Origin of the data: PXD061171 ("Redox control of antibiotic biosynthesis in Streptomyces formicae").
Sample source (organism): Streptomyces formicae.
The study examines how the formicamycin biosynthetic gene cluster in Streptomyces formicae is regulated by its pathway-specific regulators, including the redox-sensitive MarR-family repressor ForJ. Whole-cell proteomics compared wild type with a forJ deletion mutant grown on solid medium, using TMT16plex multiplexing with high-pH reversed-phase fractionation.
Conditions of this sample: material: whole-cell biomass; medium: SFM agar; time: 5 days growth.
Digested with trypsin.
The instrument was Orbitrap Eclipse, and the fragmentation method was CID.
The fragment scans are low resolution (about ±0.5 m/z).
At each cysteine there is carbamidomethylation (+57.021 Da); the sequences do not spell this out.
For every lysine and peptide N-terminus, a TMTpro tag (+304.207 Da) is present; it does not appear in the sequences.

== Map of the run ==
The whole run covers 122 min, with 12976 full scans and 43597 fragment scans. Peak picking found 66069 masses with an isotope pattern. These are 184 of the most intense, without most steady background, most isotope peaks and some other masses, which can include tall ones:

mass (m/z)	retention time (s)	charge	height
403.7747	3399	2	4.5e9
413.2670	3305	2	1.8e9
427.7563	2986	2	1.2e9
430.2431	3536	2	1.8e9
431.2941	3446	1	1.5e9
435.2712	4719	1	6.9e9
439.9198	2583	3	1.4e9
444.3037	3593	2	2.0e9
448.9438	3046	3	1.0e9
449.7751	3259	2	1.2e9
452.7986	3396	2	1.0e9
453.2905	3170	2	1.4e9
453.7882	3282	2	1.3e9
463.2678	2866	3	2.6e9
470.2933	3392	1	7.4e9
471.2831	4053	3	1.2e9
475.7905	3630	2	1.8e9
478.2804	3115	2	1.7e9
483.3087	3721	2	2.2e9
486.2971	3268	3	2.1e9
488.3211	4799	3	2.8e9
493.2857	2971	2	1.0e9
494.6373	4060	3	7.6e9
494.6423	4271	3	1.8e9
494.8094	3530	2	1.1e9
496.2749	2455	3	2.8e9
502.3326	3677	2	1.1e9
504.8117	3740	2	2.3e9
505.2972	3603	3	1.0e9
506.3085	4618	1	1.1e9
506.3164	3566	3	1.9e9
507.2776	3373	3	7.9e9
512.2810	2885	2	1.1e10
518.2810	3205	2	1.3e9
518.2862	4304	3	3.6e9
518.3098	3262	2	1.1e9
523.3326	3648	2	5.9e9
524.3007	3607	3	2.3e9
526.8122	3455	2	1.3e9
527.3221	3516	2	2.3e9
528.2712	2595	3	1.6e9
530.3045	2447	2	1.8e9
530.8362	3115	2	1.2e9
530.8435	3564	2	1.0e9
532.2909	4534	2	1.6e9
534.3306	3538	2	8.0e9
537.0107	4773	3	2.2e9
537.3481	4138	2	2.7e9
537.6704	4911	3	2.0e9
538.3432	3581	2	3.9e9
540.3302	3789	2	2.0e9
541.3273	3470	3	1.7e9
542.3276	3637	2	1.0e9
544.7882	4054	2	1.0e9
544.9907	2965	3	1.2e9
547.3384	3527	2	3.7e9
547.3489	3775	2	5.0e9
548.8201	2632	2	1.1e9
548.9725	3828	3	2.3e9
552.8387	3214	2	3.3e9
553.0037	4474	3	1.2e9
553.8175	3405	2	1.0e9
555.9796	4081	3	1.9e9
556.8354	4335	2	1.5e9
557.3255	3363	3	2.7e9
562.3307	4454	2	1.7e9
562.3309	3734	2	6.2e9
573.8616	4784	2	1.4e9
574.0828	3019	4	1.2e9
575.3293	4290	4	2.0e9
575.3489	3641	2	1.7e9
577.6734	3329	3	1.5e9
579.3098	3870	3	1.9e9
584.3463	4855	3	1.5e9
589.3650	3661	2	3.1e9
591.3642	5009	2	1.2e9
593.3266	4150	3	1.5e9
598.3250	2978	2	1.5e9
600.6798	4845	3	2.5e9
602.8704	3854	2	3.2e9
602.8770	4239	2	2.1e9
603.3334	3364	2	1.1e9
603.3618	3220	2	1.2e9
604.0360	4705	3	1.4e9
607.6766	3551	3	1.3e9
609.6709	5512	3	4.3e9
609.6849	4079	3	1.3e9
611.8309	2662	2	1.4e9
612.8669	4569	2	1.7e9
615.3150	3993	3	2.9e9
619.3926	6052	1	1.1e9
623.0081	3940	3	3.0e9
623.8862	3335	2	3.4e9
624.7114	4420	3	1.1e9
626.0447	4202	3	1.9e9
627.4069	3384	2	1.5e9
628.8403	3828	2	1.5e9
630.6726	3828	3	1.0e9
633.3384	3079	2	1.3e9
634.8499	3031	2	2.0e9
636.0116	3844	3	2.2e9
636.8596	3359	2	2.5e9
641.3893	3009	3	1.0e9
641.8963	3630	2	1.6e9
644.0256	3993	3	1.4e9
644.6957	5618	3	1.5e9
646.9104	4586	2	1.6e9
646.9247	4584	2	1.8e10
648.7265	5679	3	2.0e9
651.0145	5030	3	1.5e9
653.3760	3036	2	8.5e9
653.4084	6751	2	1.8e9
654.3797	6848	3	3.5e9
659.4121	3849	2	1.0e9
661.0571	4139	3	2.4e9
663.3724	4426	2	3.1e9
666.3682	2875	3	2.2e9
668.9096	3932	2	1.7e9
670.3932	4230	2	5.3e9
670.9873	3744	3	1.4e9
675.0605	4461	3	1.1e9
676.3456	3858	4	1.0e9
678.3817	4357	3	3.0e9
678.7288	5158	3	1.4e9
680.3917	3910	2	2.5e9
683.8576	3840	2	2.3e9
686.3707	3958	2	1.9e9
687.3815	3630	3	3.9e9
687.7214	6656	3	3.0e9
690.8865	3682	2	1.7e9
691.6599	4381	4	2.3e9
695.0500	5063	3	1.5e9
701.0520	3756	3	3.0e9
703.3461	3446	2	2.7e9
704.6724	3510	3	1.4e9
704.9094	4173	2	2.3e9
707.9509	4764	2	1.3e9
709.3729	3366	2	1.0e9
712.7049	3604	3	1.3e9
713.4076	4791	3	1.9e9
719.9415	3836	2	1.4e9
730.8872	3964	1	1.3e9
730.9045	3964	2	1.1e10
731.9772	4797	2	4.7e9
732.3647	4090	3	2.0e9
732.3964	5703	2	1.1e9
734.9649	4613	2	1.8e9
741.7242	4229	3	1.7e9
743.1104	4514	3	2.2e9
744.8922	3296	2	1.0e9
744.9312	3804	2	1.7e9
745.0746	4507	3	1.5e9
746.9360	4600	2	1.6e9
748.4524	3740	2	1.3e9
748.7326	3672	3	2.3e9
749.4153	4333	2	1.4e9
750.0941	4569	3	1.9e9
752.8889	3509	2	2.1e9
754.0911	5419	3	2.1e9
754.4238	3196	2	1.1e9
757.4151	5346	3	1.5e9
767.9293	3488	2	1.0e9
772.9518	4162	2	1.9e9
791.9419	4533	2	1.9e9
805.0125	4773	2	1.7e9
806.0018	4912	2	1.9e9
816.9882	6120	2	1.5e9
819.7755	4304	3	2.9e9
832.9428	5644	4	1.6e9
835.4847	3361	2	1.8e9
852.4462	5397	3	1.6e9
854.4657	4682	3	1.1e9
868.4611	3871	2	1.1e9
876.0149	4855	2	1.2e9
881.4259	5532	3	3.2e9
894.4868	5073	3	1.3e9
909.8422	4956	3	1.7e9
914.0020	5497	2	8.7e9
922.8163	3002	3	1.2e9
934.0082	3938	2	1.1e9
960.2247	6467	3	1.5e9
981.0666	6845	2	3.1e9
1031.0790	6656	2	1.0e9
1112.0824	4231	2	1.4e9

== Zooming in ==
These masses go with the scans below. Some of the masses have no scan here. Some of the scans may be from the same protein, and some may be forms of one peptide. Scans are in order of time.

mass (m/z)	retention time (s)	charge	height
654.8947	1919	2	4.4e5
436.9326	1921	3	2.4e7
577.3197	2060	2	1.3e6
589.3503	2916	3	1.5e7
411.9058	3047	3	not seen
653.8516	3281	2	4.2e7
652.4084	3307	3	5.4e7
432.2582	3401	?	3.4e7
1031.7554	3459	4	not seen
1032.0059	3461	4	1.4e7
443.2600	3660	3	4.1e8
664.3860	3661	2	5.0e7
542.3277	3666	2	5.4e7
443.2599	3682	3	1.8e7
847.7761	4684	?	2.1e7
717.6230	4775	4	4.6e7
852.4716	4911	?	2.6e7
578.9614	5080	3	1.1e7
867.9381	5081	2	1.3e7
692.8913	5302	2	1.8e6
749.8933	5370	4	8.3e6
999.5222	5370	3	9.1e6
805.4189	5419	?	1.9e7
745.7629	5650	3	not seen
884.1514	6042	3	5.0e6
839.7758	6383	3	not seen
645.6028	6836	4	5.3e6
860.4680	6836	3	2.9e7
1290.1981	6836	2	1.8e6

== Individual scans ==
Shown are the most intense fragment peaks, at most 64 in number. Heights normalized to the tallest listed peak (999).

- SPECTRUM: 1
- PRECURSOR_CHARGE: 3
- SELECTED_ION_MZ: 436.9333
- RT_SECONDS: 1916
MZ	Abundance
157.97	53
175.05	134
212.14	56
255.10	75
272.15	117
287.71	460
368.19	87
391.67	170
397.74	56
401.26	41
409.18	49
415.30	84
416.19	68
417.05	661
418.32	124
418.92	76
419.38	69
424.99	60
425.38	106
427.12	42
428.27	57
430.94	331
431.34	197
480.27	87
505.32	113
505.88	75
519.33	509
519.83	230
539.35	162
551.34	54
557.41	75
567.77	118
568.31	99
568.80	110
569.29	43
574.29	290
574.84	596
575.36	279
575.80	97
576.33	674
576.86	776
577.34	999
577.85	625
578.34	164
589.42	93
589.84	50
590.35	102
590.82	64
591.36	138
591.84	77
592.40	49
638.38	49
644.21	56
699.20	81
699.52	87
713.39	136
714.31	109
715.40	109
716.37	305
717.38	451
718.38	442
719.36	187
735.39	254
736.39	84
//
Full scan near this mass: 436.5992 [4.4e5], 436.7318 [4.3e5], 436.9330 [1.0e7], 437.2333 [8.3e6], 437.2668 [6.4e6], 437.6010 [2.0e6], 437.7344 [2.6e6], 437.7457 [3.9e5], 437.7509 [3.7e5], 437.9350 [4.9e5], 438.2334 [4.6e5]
ID: IRPSAAHPR (99%)
Protein: Homogentisate 1,2-dioxygenase (hmgA, A0A291Q4I3)
Labelled peaks: y1 (175.05) | y2-NH3 (255.10) | y2 (272.15) | b2 2+ (287.71) | y7 2+ (368.19) | y3 (409.18) | b5 2+ (415.30) | b1 (418.32) | precursor-H2O 3+ (430.94) | y4 (480.27) | b7 2+ (519.33) | y5 (551.34) | b2-NH3 (557.41) | b8 2+ (567.77) | b2 (574.29) | y6 (638.38) | y7 (735.39) | y7 13C (736.39)

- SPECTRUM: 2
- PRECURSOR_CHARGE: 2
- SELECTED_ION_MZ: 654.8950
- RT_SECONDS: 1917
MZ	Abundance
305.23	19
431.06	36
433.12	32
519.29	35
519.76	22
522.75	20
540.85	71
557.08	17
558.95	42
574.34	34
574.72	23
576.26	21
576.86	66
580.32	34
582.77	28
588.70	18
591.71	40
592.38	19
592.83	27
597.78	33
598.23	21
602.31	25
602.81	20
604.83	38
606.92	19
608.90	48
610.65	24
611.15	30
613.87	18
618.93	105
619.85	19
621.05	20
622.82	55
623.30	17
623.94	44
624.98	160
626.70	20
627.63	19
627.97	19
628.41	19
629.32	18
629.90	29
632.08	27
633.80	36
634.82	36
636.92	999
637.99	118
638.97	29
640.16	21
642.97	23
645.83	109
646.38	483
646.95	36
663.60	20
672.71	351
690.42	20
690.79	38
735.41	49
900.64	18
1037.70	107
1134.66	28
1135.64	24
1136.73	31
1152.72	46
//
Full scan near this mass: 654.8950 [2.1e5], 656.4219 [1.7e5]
ID: IRPSAAHPR (95%)
Protein: Homogentisate 1,2-dioxygenase (hmgA, A0A291Q4I3)
Labelled peaks: b2 (574.34) | precursor-H2O 2+ (645.83) | y7 (735.41) | b6 (900.64) | b7 (1037.70) | b8 (1134.66) | b8 13C (1135.64)

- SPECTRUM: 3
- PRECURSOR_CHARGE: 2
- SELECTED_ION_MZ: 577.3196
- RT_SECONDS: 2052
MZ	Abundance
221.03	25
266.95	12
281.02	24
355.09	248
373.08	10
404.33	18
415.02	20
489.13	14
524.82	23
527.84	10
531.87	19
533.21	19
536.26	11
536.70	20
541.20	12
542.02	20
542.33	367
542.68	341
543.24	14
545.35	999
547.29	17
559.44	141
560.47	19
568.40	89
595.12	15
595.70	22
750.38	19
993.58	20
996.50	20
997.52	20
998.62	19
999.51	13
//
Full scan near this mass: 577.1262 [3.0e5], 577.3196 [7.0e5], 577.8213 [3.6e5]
ID: VAQAM(+15.99)ASR (60%)
Protein: LacI family DNA-binding transcriptional regulator (J4032_34870, A0ABY3WV41), if the peptide is right
Labelled peaks: precursor-H2O 2+ (568.40)

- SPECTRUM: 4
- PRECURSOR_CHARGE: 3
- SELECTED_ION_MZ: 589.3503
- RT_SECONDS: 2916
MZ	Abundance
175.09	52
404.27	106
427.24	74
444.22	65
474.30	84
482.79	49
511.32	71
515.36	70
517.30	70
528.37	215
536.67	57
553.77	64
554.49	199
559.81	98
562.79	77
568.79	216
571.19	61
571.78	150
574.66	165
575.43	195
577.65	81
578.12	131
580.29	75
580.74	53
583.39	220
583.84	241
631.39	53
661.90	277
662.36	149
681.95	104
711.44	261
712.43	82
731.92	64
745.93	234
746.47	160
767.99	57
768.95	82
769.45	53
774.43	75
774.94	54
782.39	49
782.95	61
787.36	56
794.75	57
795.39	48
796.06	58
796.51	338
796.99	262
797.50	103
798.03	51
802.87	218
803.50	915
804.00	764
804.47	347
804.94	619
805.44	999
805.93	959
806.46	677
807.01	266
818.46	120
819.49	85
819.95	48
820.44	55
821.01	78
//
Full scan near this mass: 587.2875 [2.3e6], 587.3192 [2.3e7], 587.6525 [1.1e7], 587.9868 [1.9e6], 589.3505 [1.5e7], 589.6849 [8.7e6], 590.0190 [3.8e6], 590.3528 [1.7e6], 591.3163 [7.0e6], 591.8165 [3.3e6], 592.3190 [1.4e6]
ID: VINNGPRPVAPATR (99%)
Protein: LacI family DNA-binding transcriptional regulator (J4032_34870, A0ABY3WV41)
Labelled peaks: y11-H2O 2+ (559.81) | precursor-H2O 3+ (583.84) | b10 2+ (662.36) | b13 2+ (796.51) | b5 (802.87)

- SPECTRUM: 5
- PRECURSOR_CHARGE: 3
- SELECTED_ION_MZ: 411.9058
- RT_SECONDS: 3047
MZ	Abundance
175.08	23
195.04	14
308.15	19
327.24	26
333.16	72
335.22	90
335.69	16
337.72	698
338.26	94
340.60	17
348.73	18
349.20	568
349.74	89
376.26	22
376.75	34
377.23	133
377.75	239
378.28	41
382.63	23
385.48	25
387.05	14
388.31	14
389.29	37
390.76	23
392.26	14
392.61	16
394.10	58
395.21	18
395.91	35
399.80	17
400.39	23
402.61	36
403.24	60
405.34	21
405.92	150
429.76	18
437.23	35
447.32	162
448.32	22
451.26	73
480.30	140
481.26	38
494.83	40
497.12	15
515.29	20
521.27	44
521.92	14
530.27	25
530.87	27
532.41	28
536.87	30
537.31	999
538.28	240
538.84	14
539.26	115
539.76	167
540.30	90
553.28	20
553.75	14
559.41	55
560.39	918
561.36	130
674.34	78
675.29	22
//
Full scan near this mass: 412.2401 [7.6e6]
ID: AALHGFSAR (99%)
Protein: Alkaline serine exoprotease A (KY5_0516c, A0A291Q224)
Labelled peaks: y1 (175.08) | y3 (333.16) | y6 2+ (337.72) | b4 2+ (349.20) | b1 (376.26) | b5 2+ (377.75) | precursor-H2O 3+ (405.92) | b2 (447.32) | b2 13C (448.32) | b6 2+ (451.26) | y4 (480.30) | y4 13C (481.26) | b7 2+ (494.83) | a3 (532.41) | y5 (537.31) | y5 13C (538.28) | b3 (560.39) | b3 13C (561.36) | y6 (674.34) | y6 13C (675.29)

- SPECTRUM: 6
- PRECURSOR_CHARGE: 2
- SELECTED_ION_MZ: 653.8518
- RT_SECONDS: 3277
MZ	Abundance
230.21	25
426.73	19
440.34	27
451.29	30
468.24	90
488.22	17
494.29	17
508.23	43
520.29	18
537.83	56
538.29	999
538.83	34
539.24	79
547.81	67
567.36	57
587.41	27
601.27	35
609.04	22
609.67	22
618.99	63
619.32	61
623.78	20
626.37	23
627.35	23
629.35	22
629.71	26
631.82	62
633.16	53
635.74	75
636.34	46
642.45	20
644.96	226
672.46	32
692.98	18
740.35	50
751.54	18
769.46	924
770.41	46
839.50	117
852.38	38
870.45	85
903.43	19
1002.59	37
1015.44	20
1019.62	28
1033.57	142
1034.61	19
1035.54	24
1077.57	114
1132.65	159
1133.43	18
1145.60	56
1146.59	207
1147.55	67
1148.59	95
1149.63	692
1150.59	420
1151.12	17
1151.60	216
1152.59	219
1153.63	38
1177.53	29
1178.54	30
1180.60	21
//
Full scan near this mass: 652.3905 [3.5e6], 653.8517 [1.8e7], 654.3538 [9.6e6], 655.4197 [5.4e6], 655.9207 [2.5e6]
ID: YVSDTYVR (99%)
Protein: Membrane proteins related to metalloendopeptidase (KY5_4517, A0A291QDK8)
Labelled peaks: a1 (440.34) | b1 (468.24) | y4-H2O (520.29) | y4 (538.29) | b2 (567.36) | a3 (626.37) | precursor-H2O 2+ (644.96) | y6 (740.35) | b4 (769.46) | b4 13C (770.41) | y7 (839.50) | b5-H2O (852.38) | b5 (870.45) | b6-H2O (1015.44) | b6 (1033.57) | b6 13C (1034.61) | b7 (1132.65)

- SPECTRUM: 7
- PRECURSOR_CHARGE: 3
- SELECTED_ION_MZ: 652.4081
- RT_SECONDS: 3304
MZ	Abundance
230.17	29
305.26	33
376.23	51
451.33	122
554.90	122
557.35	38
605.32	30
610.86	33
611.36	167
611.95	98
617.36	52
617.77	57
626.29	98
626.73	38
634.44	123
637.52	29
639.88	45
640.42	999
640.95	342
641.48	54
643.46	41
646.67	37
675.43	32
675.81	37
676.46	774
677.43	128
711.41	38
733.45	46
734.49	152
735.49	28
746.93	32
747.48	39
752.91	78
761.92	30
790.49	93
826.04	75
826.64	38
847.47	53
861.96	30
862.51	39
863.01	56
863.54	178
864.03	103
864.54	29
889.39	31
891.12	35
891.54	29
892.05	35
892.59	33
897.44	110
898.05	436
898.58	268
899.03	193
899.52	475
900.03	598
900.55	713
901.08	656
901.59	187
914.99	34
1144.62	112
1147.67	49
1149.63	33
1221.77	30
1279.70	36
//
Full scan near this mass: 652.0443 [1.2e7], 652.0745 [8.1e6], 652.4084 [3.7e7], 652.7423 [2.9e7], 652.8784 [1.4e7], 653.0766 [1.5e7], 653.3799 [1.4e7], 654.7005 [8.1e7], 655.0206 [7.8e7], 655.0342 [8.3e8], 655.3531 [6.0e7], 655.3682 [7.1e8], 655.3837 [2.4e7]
ID: ASAAELKPQK (99%)
Protein: Homogentisate 1,2-dioxygenase (hmgA, A0A291Q4I3)
Labelled peaks: b1 (376.23) | y1 (451.33) | y4 2+ (554.90) | b4 (605.32) | y5 2+ (611.36) | b7 2+ (640.42) | y3 (676.46) | y3 13C (677.43) | y7 2+ (711.41) | b5 (734.49) | b5 13C (735.49) | y8 2+ (746.93) | b9 2+ (752.91) | y9 2+ (790.49) | b6 (847.47) | y5 (1221.77) | b7 (1279.70)

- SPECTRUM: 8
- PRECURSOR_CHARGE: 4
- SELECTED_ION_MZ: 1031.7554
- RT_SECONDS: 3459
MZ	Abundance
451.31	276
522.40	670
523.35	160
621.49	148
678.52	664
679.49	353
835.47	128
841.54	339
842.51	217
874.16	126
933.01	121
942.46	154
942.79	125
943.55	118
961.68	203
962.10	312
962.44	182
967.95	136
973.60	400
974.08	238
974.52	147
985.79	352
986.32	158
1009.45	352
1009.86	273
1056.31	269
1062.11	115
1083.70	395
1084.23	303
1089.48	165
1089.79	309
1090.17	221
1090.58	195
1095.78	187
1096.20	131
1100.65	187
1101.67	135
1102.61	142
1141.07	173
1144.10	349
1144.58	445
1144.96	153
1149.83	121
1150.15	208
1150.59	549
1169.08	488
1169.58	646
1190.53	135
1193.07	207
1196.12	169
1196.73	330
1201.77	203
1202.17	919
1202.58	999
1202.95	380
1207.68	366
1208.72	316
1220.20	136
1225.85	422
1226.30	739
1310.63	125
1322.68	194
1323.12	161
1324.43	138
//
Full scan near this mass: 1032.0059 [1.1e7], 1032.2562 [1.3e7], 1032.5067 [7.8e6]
ID: ASVGTDTVGDGQNGNDCNGHGTHVGGIAAGTTYGVAK (90%)
Protein: Alkaline serine exoprotease A (KY5_0516c, A0A291Q224)
Labelled peaks: y1 (451.31) | y2 (522.40) | y2 13C (523.35) | y3 (621.49) | y4 (678.52) | y4 13C (679.49) | b6 (835.47) | y5 (841.54) | y5 13C (842.51) | y6 (942.46) | y8 (1100.65) | y8 13C (1101.67) | y33 3+ (1169.58) | b10 (1207.68) | b10 13C (1208.72)

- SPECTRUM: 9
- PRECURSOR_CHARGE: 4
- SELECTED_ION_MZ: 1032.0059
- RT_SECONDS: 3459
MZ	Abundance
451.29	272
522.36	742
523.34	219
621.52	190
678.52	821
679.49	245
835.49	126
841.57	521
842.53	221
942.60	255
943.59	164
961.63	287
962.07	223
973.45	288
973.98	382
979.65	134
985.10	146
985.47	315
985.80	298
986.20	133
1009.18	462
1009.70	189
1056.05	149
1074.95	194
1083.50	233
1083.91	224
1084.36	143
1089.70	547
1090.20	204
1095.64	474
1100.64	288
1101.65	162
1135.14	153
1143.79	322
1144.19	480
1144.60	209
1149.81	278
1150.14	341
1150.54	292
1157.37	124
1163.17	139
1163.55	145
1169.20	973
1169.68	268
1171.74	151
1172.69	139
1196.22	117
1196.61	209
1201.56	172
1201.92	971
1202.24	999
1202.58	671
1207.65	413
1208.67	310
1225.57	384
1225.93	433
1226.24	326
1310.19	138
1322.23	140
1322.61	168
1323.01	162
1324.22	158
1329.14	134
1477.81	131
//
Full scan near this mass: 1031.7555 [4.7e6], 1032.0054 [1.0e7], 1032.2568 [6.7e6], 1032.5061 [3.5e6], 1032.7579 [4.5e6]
ID: ASVGTDTVGDGQNGNDCNGHGTHVGGIAAGTTYGVAK isolated at M+1 (75%); alternatively ASVGTDTVGDGQNGNDCN(+0.98)GHGTHVGGIAAGTTYGVAK (5%)
Protein: Alkaline serine exoprotease A (KY5_0516c, A0A291Q224), if the peptide is right
Labelled peaks (best match): y1 (451.29) | y2 (522.36) | y2 13C (523.34) | y3 (621.52) | y4 (678.52) | y4 13C (679.49) | b6 (835.49) | y5 (841.57) | y5 13C (842.53) | y6 (942.60) | y6 13C (943.59) | b27 3+ (961.63) | y27 3+ (973.45) | b28 3+ (985.47) | b29 3+ (1009.18) | y8 (1100.64) | y8 13C (1101.65) | b21-H2O 2+ (1150.54) | y9 (1171.74) | y9 13C (1172.69) | b35 3+ (1201.92) | b10 (1207.65) | b10 13C (1208.67) | b36 3+ (1225.57)

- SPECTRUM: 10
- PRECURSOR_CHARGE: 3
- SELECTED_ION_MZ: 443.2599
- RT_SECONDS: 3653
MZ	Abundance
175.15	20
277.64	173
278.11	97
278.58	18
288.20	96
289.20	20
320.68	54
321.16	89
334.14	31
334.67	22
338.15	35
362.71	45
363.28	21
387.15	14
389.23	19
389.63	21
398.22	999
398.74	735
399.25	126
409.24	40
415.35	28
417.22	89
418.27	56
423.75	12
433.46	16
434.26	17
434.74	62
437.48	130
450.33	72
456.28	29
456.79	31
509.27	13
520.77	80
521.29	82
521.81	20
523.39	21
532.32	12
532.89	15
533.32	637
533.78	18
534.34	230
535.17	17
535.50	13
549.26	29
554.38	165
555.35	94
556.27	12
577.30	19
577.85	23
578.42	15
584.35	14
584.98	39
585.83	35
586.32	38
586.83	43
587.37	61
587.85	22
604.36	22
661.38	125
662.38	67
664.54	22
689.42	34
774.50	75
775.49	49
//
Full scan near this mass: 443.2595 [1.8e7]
ID: LDAGLHELR (99%)
Protein: Putative ABC transporter ATP-binding protein (KY5_7779, A0A291QMP8)
Labelled peaks: y4 2+ (277.64) | y2 (288.20) | y5 2+ (334.14) | y6 2+ (362.71) | y7 2+ (398.22) | y3 (417.22) | precursor-H2O 3+ (437.48) | b7 2+ (521.29) | b2 (533.32) | y4 (554.38) | b3-H2O (586.32) | b3 (604.36) | b4 (661.38) | b4 13C (662.38) | b5 (774.50) | b5 13C (775.49)

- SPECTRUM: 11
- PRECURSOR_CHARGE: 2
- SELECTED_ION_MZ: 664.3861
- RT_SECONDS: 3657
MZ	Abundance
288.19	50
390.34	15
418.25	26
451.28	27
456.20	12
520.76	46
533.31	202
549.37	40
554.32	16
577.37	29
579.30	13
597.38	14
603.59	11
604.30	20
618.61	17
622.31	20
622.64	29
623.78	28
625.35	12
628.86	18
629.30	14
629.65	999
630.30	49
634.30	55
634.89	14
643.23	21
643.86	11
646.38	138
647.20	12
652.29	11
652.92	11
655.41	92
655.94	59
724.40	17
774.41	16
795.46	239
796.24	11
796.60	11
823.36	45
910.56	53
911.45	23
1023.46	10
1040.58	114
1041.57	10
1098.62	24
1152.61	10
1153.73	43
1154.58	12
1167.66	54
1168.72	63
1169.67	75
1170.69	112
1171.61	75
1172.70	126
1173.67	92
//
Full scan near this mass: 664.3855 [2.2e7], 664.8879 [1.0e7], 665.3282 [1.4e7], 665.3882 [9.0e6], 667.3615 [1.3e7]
ID: LDAGLHELR (99%)
Protein: Putative ABC transporter ATP-binding protein (KY5_7779, A0A291QMP8)
Labelled peaks: y2 (288.19) | b1 (418.25) | b7 2+ (520.76) | b2 (533.31) | b8 2+ (577.37) | b4-H2O (643.23) | precursor-H2O 2+ (655.41) | y7 (795.46) | y8 (910.56) | b7 (1040.58) | b7 13C (1041.57) | b8 (1153.73) | b8 13C (1154.58)

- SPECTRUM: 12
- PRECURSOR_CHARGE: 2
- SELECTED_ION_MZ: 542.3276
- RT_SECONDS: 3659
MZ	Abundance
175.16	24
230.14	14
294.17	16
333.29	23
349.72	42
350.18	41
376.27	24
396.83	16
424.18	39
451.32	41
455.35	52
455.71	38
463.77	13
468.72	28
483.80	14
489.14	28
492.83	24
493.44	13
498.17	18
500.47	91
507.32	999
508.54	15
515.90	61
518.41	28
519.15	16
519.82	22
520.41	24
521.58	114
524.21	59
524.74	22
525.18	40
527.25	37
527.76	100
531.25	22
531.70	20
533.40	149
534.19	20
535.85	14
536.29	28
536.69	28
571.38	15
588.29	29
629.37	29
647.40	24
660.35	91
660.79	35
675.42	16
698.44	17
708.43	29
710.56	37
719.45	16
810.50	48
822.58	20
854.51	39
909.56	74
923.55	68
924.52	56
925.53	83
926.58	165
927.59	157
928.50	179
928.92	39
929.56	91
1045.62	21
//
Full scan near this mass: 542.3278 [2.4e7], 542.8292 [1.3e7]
ID: ALASYVR (70%)
Protein: Putative ABC transporter ATP-binding protein (KY5_7779, A0A291QMP8), if the peptide is right
Labelled peaks: y1 (175.16) | b1 (376.27) | y4-NH3 (507.32) | y4 (524.21) | precursor-H2O 2+ (533.40) | b4-H2O (629.37) | b4 (647.40) | y6 (708.43) | b5 (810.50) | b6 (909.56)

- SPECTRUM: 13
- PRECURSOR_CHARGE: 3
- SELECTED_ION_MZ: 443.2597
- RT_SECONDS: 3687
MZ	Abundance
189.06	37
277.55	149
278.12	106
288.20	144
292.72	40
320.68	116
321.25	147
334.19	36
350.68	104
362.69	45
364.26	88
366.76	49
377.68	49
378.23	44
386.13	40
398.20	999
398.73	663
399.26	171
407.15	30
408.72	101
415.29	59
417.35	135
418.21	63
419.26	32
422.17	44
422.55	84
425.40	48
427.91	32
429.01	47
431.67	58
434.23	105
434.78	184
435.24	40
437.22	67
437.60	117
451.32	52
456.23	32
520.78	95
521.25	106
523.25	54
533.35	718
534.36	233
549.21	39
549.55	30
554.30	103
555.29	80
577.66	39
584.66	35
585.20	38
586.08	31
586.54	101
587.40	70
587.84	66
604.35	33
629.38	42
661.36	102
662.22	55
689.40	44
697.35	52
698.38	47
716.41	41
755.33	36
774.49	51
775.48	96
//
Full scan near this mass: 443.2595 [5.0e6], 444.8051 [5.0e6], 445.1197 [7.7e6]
The same neutral mass as scan 11, at another charge and at about the same time. The peaks in common include that scan's b2, b7 2+ and y2.
ID: LDAGLHELR (99%)
Protein: Putative ABC transporter ATP-binding protein (KY5_7779, A0A291QMP8)
Labelled peaks: y4 2+ (277.55) | y2 (288.20) | y5 2+ (334.19) | y6 2+ (362.69) | y7 2+ (398.20) | y3 (417.35) | precursor-H2O 3+ (437.60) | b7 2+ (521.25) | b2 (533.35) | b2 13C (534.36) | y4 (554.30) | b3 (604.35) | b4 (661.36) | b4 13C (662.22) | b5 (774.49)

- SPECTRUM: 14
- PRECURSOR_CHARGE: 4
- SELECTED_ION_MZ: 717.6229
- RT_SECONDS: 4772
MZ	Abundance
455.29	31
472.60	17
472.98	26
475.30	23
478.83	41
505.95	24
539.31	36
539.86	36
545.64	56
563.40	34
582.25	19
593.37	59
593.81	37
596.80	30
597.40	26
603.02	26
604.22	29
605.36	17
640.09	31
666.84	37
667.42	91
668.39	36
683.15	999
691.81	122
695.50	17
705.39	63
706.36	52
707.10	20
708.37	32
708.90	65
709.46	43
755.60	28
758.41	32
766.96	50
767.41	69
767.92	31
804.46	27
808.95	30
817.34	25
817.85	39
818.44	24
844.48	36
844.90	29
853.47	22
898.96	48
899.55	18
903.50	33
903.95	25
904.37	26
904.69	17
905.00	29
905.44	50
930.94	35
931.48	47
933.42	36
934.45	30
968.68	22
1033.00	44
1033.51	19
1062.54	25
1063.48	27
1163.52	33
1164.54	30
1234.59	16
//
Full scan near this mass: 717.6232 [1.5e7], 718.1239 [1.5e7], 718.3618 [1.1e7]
ID: GKDFEFTVTATEEVTEHYR (99%)
Protein: Putative ABC transporter ATP-binding protein (KY5_7779, A0A291QMP8)
Labelled peaks: y3 (475.30) | y4 (604.22) | y17 3+ (691.81) | y5 (705.39) | y6 (804.46) | y7 (933.42) | y8 (1062.54) | y9 (1163.52) | y9 13C (1164.54) | y10 (1234.59)

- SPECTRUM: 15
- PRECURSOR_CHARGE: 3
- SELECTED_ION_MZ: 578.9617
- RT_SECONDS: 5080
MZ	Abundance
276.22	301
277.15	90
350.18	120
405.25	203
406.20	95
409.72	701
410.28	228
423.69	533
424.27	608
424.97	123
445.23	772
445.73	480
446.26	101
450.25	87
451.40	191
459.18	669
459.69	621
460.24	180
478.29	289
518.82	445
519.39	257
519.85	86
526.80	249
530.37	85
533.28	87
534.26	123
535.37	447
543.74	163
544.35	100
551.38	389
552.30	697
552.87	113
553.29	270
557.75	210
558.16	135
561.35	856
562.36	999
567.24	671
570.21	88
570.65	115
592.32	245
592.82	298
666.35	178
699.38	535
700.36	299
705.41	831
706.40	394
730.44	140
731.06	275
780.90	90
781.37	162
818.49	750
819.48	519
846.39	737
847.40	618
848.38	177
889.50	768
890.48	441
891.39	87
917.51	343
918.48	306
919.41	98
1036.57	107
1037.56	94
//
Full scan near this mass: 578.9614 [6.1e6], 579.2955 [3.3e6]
ID: IDDGLAFM(+15.99)FETR (99%)
Protein: Homogentisate 1,2-dioxygenase (hmgA, A0A291Q4I3)
Labelled peaks: y2 (276.22) | y5 2+ (350.18) | y3 (405.25) | y6 2+ (423.69) | b6 2+ (445.23) | y7 2+ (459.18) | b7 2+ (518.82) | b2 (533.28) | y4-H2O (534.26) | y9 2+ (544.35) | y4 (552.30) | b8 2+ (592.32) | y5 (699.38) | y5 13C (700.36) | b4 (705.41) | b4 13C (706.40) | b10 2+ (730.44) | b11 2+ (781.37) | b5 (818.49) | y6 (846.39) | b6 (889.50) | b6 13C (890.48) | y7 (917.51) | b7 (1036.57)

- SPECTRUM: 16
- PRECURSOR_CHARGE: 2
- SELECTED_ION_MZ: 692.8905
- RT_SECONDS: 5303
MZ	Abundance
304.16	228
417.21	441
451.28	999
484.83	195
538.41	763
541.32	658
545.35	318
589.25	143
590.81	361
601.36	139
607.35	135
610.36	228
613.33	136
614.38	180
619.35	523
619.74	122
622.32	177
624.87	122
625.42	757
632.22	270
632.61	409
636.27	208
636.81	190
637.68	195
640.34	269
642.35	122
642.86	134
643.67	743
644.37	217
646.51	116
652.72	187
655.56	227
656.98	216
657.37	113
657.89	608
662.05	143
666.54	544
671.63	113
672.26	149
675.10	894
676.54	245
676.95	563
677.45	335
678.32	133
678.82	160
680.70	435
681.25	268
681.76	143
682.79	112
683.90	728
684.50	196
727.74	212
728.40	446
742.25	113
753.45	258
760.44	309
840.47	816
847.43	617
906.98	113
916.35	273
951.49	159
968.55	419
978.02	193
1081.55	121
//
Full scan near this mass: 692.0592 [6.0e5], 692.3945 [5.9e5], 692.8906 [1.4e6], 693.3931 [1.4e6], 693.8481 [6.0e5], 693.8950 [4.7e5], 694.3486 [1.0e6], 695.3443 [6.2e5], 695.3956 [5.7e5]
ID: unassigned

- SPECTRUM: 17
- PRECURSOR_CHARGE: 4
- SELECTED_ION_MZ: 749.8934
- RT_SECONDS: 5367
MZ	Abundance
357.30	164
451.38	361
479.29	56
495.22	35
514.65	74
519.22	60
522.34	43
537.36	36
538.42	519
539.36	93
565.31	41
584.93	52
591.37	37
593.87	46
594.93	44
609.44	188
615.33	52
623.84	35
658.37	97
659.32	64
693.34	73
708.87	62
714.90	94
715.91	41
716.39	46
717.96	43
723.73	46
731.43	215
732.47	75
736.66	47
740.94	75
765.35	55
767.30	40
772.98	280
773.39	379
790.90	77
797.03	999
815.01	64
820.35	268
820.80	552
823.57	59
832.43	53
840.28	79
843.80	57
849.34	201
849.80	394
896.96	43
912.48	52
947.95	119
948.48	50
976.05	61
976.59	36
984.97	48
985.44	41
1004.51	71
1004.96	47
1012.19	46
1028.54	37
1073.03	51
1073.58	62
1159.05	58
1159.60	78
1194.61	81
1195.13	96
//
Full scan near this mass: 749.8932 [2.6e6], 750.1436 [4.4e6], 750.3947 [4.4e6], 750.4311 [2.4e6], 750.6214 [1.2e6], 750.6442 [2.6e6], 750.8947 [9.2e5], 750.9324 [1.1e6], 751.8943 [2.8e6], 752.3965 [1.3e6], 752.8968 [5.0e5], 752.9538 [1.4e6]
ID: VDPDPEAGTFTLEFALHDGAASK (99%)
Protein: Putative ABC transporter ATP-binding protein (KY5_7779, A0A291QMP8)
Labelled peaks: y1 (451.38) | b2 (519.22) | y2 (538.42) | y2 13C (539.36) | y3 (609.44) | b4 (731.43) | b4 13C (732.47) | y12-H2O 2+ (772.98) | b7 (1028.54) | b20 2+ (1194.61)

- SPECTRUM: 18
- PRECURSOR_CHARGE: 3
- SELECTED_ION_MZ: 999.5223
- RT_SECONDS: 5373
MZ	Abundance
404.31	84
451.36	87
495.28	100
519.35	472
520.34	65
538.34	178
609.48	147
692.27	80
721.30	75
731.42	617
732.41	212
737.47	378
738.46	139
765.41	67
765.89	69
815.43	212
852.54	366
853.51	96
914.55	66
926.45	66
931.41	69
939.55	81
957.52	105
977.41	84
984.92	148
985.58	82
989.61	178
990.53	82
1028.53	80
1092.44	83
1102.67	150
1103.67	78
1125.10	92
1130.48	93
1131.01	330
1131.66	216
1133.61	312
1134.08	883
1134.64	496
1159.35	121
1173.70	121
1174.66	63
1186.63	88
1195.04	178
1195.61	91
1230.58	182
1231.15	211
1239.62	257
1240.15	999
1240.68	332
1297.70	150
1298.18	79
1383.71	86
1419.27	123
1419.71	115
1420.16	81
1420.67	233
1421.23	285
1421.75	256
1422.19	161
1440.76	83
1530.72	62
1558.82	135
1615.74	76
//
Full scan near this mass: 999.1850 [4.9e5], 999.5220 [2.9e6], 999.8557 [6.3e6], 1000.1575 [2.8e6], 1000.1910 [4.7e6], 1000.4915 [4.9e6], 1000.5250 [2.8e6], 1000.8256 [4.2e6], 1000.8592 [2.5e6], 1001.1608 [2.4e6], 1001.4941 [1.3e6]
The same neutral mass as scan 17, in a different charge state and at about the same time. The peaks in common include scan 17's b2, b4, b7, b20 2+, y1, y2 and y3.
ID: VDPDPEAGTFTLEFALHDGAASK (99%)
Protein: Putative ABC transporter ATP-binding protein (KY5_7779, A0A291QMP8)
Labelled peaks: b1 (404.31) | y1 (451.36) | y7 2+ (495.28) | b2 (519.35) | y2 (538.34) | y3 (609.48) | b4 (731.42) | b4 13C (732.41) | y5 (737.47) | y5 13C (738.46) | b12-H2O 2+ (765.41) | y6 (852.54) | y6 13C (853.51) | b6 (957.52) | y16 2+ (984.92) | y7 (989.61) | y7 13C (990.53) | b7 (1028.53) | y8 (1102.67) | y8 13C (1103.67) | b18 2+ (1131.01) | y19 2+ (1134.08) | b19 2+ (1159.35) | y9 (1173.70) | y9 13C (1174.66) | b9 (1186.63) | b20 2+ (1195.04) | b21 2+ or y21-H2O 2+ (1230.58) | y21 2+ (1239.62)

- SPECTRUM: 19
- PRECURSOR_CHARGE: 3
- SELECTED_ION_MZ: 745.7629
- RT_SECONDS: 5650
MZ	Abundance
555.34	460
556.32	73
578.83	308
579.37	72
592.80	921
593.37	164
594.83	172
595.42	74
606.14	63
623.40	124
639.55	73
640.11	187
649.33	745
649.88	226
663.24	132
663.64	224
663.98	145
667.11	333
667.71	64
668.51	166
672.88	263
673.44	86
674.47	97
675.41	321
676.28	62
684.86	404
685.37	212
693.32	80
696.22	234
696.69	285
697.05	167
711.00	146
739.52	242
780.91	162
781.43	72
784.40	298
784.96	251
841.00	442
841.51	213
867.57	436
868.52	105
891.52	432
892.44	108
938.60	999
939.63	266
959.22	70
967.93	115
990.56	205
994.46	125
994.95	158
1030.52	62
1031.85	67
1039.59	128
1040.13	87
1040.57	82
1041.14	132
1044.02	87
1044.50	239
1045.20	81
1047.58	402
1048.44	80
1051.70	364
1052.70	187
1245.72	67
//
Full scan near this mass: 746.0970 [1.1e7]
ID: AALDTDVGHLAQALPALVR (99%)
Protein: Uncharacterized protein (KY5_4895, A0A291QEN5)
Labelled peaks: y5 (555.34) | y5 13C (556.32) | b9 2+ (592.80) | y11 2+ (594.83) | y12 2+ (623.40) | b10 2+ (649.33) | y6 (668.51) | y13 2+ (672.88) | b4 (675.41) | b4 13C (676.28) | b11 2+ (684.86) | y7 (739.52) | y15 2+ (780.91) | b13 2+ (784.40) | b14 2+ (841.00) | y8 (867.57) | y8 13C (868.52) | b6 (891.52) | b6 13C (892.44) | y9 (938.60) | y9 13C (939.63) | b7 (990.56) | b8 (1047.58) | b8 13C (1048.44) | y10 (1051.70) | y10 13C (1052.70) | y12 (1245.72)

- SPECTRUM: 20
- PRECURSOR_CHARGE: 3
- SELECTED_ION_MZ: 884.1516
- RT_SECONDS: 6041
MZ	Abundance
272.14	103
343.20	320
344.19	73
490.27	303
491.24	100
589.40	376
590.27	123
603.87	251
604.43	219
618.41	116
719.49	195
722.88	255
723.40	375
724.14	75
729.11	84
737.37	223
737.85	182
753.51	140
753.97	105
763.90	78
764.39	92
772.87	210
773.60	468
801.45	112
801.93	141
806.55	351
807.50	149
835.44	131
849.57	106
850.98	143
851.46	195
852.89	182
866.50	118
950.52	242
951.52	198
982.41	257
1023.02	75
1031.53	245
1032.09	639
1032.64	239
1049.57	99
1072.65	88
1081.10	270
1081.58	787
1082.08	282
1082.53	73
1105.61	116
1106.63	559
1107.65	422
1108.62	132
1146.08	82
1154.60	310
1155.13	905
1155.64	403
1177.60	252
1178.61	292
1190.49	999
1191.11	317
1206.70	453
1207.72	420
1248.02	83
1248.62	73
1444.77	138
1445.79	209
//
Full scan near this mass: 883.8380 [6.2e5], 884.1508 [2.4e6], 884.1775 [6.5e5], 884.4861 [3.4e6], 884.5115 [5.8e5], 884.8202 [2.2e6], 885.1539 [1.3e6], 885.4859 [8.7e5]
ID: TVLTSPSDTPGLAGVDFVVFAPR (99%)
Protein: Homogentisate 1,2-dioxygenase (hmgA, A0A291Q4I3)
Labelled peaks: y2 (272.14) | y3 (343.20) | y4 (490.27) | y4 13C (491.24) | y5 (589.40) | y5 13C (590.27) | b9 2+ (603.87) | b3 (618.41) | b4 (719.49) | y14 2+ (723.40) | b12 2+ (737.37) | b13-H2O 2+ (763.90) | b13 2+ (772.87) | y15 2+ (773.60) | b14 2+ (801.93) | b5 (806.55) | b5 13C (807.50) | y7 (835.44) | b15 2+ (851.46) | y8 (950.52) | b17 2+ (982.41) | b18 2+ or y9-H2O (1031.53) | y9 (1049.57) | b19 2+ (1081.58) | b8 (1105.61) | y10 (1106.63) | y10 13C (1107.65) | b20 2+ (1154.60) | y11 (1177.60) | b21 2+ (1190.49) | b9 (1206.70) | b9 13C (1207.72) | y14 (1444.77)

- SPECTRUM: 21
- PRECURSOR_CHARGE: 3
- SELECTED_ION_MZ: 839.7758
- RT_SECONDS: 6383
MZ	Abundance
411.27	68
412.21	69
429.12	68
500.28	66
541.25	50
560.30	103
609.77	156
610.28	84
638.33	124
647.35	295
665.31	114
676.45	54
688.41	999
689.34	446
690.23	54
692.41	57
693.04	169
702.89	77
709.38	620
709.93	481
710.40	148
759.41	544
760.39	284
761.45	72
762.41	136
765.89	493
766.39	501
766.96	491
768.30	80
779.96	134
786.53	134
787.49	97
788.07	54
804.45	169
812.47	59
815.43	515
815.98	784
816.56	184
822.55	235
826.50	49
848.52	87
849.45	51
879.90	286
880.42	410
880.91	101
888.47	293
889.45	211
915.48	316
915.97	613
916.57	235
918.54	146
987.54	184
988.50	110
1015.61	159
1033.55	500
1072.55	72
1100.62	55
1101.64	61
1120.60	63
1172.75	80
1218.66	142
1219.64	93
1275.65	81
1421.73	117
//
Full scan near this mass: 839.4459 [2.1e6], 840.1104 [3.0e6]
ID: WEDELAAVQALVEAPDTTVR (90%)
Protein: Arsenical pump-driving ATPase (KY5_2113c, A0A291Q5X0)
Labelled peaks: y6 (688.41) | y6 13C (689.34) | b10 2+ (709.38) | y7 (759.41) | y7 13C (760.39) | b11 2+ (766.39) | b12 2+ (815.43) | b13 2+ (880.42) | y8 (888.47) | y8 13C (889.45) | b14 2+ (915.97) | y9 (987.54) | y9 13C (988.50) | y10 (1100.62) | b7-H2O (1101.64) | b8 (1218.66) | b8 13C (1219.64)

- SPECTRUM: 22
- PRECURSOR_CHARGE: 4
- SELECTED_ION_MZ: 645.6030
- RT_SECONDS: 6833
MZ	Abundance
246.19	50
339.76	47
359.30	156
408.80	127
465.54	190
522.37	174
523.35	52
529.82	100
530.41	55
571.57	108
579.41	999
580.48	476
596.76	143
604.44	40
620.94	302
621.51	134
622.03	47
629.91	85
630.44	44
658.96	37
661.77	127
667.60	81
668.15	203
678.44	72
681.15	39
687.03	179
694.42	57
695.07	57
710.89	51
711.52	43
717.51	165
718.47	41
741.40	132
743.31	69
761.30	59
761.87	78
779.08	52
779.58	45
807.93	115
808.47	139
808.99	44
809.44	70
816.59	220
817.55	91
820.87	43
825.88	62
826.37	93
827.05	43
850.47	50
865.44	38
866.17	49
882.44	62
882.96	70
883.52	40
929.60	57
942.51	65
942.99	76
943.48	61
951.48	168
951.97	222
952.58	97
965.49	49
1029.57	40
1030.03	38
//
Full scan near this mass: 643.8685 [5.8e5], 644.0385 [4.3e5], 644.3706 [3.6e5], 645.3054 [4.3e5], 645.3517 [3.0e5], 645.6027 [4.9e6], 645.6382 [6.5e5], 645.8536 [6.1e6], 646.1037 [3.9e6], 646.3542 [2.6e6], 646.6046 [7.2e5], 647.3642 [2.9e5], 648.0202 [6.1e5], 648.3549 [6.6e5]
ID: ELGLVIETVENLDGDVGYLAR (99%)
Protein: DeoR-family transcriptional regulator (KY5_1439c, A0A291Q4N6)
Labelled peaks: y2 (246.19) | y6 2+ (339.76) | y3 (359.30) | b5 2+ (408.80) | b6 2+ (465.54) | y4 (522.37) | y4 13C (523.35) | y5 (579.41) | y5 13C (580.48) | y11 2+ (596.76) | b3 (604.44) | b9 2+ (629.91) | y12 2+ (661.77) | y6 (678.44) | b10 2+ (694.42) | y13 2+ (710.89) | b4 (717.51) | b4 13C (718.47) | b12 2+ (808.47) | b5 (816.59) | b5 13C (817.55) | y15 2+ (826.37) | y8 (850.47) | y16 2+ (882.44) | b6 (929.60) | b15 2+ (951.97) | y9 (965.49) | b17 2+ (1029.57)

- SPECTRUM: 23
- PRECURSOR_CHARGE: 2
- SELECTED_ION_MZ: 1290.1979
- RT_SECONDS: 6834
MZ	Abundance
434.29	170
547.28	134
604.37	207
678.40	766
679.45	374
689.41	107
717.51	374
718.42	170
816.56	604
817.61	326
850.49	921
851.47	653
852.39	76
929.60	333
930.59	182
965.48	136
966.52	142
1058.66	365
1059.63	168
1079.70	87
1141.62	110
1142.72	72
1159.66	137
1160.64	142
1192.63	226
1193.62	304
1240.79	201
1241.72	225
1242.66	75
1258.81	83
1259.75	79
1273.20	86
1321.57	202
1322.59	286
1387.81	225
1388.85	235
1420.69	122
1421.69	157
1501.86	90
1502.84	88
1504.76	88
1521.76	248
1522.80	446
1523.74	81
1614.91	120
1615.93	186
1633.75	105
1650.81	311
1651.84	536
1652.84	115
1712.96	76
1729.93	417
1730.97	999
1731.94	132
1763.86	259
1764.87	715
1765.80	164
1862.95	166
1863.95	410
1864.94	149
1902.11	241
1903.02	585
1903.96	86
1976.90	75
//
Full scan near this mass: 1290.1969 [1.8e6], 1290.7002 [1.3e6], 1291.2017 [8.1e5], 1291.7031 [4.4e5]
The same neutral mass as scan 22, at another charge and at about the same time. Shared peaks include scan 22's b3, b4, b5, b6, y6, y8 and y9.
ID: ELGLVIETVENLDGDVGYLAR (99%)
Protein: DeoR-family transcriptional regulator (KY5_1439c, A0A291Q4N6)
Labelled peaks: b1 (434.29) | b2 (547.28) | b3 (604.37) | y6 (678.40) | y6 13C (679.45) | a4 (689.41) | b4 (717.51) | b4 13C (718.42) | b5 (816.56) | b5 13C (817.61) | y8 (850.49) | b6 (929.60) | b6 13C (930.59) | y9 (965.48) | b7 (1058.66) | b7 13C (1059.63) | b8-H2O (1141.62) | b8 (1159.66) | y11 (1192.63) | b9-H2O (1240.79) | b9-NH3 (1241.72) | b9-NH3 13C (1242.66) | b9 (1258.81) | b9 13C (1259.75) | y12 (1321.57) | b10 (1387.81) | b10 13C (1388.85) | y13 (1420.69) | b11 (1501.86) | b11 13C (1502.84) | y14-NH3 (1504.76) | y14 (1521.76) | b12 (1614.91) | y15-NH3 (1633.75) | y15 (1650.81) | b13-NH3 (1712.96) | b13 (1729.93) | y16 (1763.86) | y17 (1862.95) | b15 (1902.11)

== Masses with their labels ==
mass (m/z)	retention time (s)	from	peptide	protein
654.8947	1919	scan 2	IRPSAAHPR	hmgA
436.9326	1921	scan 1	IRPSAAHPR	hmgA
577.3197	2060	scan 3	VAQAM(+15.99)ASR (uncertain)	LacI family DNA-binding transcriptional regulator (A0ABY3WV41), if the peptide is right
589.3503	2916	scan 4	VINNGPRPVAPATR	LacI family DNA-binding transcriptional regulator (A0ABY3WV41)
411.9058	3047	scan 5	AALHGFSAR	Alkaline serine exoprotease A (A0A291Q224)
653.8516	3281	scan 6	YVSDTYVR	Membrane proteins related to metalloendopeptidase (A0A291QDK8)
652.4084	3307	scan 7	ASAAELKPQK	hmgA
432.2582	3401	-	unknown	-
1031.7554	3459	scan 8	ASVGTDTVGDGQNGNDCNGHGTHVGGIAAGTTYGVAK	Alkaline serine exoprotease A (A0A291Q224)
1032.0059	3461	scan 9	ASVGTDTVGDGQNGNDCNGHGTHVGGIAAGTTYGVAK isolated at M+1 (uncertain)	Alkaline serine exoprotease A (A0A291Q224), if the peptide is right
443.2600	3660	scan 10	LDAGLHELR	Putative ABC transporter ATP-binding protein (A0A291QMP8)
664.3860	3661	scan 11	LDAGLHELR	Putative ABC transporter ATP-binding protein (A0A291QMP8)
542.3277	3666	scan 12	ALASYVR (uncertain)	Putative ABC transporter ATP-binding protein (A0A291QMP8), if the peptide is right
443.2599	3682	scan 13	LDAGLHELR	Putative ABC transporter ATP-binding protein (A0A291QMP8)
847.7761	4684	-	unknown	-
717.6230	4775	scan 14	GKDFEFTVTATEEVTEHYR	Putative ABC transporter ATP-binding protein (A0A291QMP8)
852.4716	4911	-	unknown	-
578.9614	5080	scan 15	IDDGLAFM(+15.99)FETR	hmgA
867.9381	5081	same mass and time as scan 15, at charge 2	IDDGLAFM(+15.99)FETR	hmgA
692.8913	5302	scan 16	unknown	-
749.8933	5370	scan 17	VDPDPEAGTFTLEFALHDGAASK	Putative ABC transporter ATP-binding protein (A0A291QMP8)
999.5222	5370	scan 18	VDPDPEAGTFTLEFALHDGAASK	Putative ABC transporter ATP-binding protein (A0A291QMP8)
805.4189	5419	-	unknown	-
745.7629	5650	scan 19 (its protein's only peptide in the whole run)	AALDTDVGHLAQALPALVR	Uncharacterized protein (A0A291QEN5) (rests on one peptide)
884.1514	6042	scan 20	TVLTSPSDTPGLAGVDFVVFAPR	hmgA
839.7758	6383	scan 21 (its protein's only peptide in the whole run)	WEDELAAVQALVEAPDTTVR	Arsenical pump-driving ATPase (A0A291Q5X0) (rests on one peptide)
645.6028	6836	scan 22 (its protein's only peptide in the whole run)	ELGLVIETVENLDGDVGYLAR	DeoR-family transcriptional regulator (A0A291Q4N6) (rests on one peptide)
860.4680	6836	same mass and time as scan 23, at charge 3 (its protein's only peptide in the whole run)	ELGLVIETVENLDGDVGYLAR	DeoR-family transcriptional regulator (A0A291Q4N6) (rests on one peptide)
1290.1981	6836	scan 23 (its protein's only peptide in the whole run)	ELGLVIETVENLDGDVGYLAR	DeoR-family transcriptional regulator (A0A291Q4N6) (rests on one peptide)

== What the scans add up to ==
- Scans 1, 2, 7, 15 and 20: 4 peptides of Homogentisate 1,2-dioxygenase (hmgA, A0A291Q4I3). These scans cover residues 74-82, 306-328 and 388-409 of its 441 residues.
- Scans 5 and 8: 2 peptides of Alkaline serine exoprotease A (KY5_0516c, A0A291Q224). These scans cover residues 92-100 and 185-221 of its 414 residues. Scan 9 may belong here too.
- Scans 10, 11, 13, 14, 17 and 18: 3 peptides of Putative ABC transporter ATP-binding protein (KY5_7779, A0A291QMP8). These scans cover residues 15-33, 72-94 and 169-177 of its 243 residues. Scan 12 may belong here too.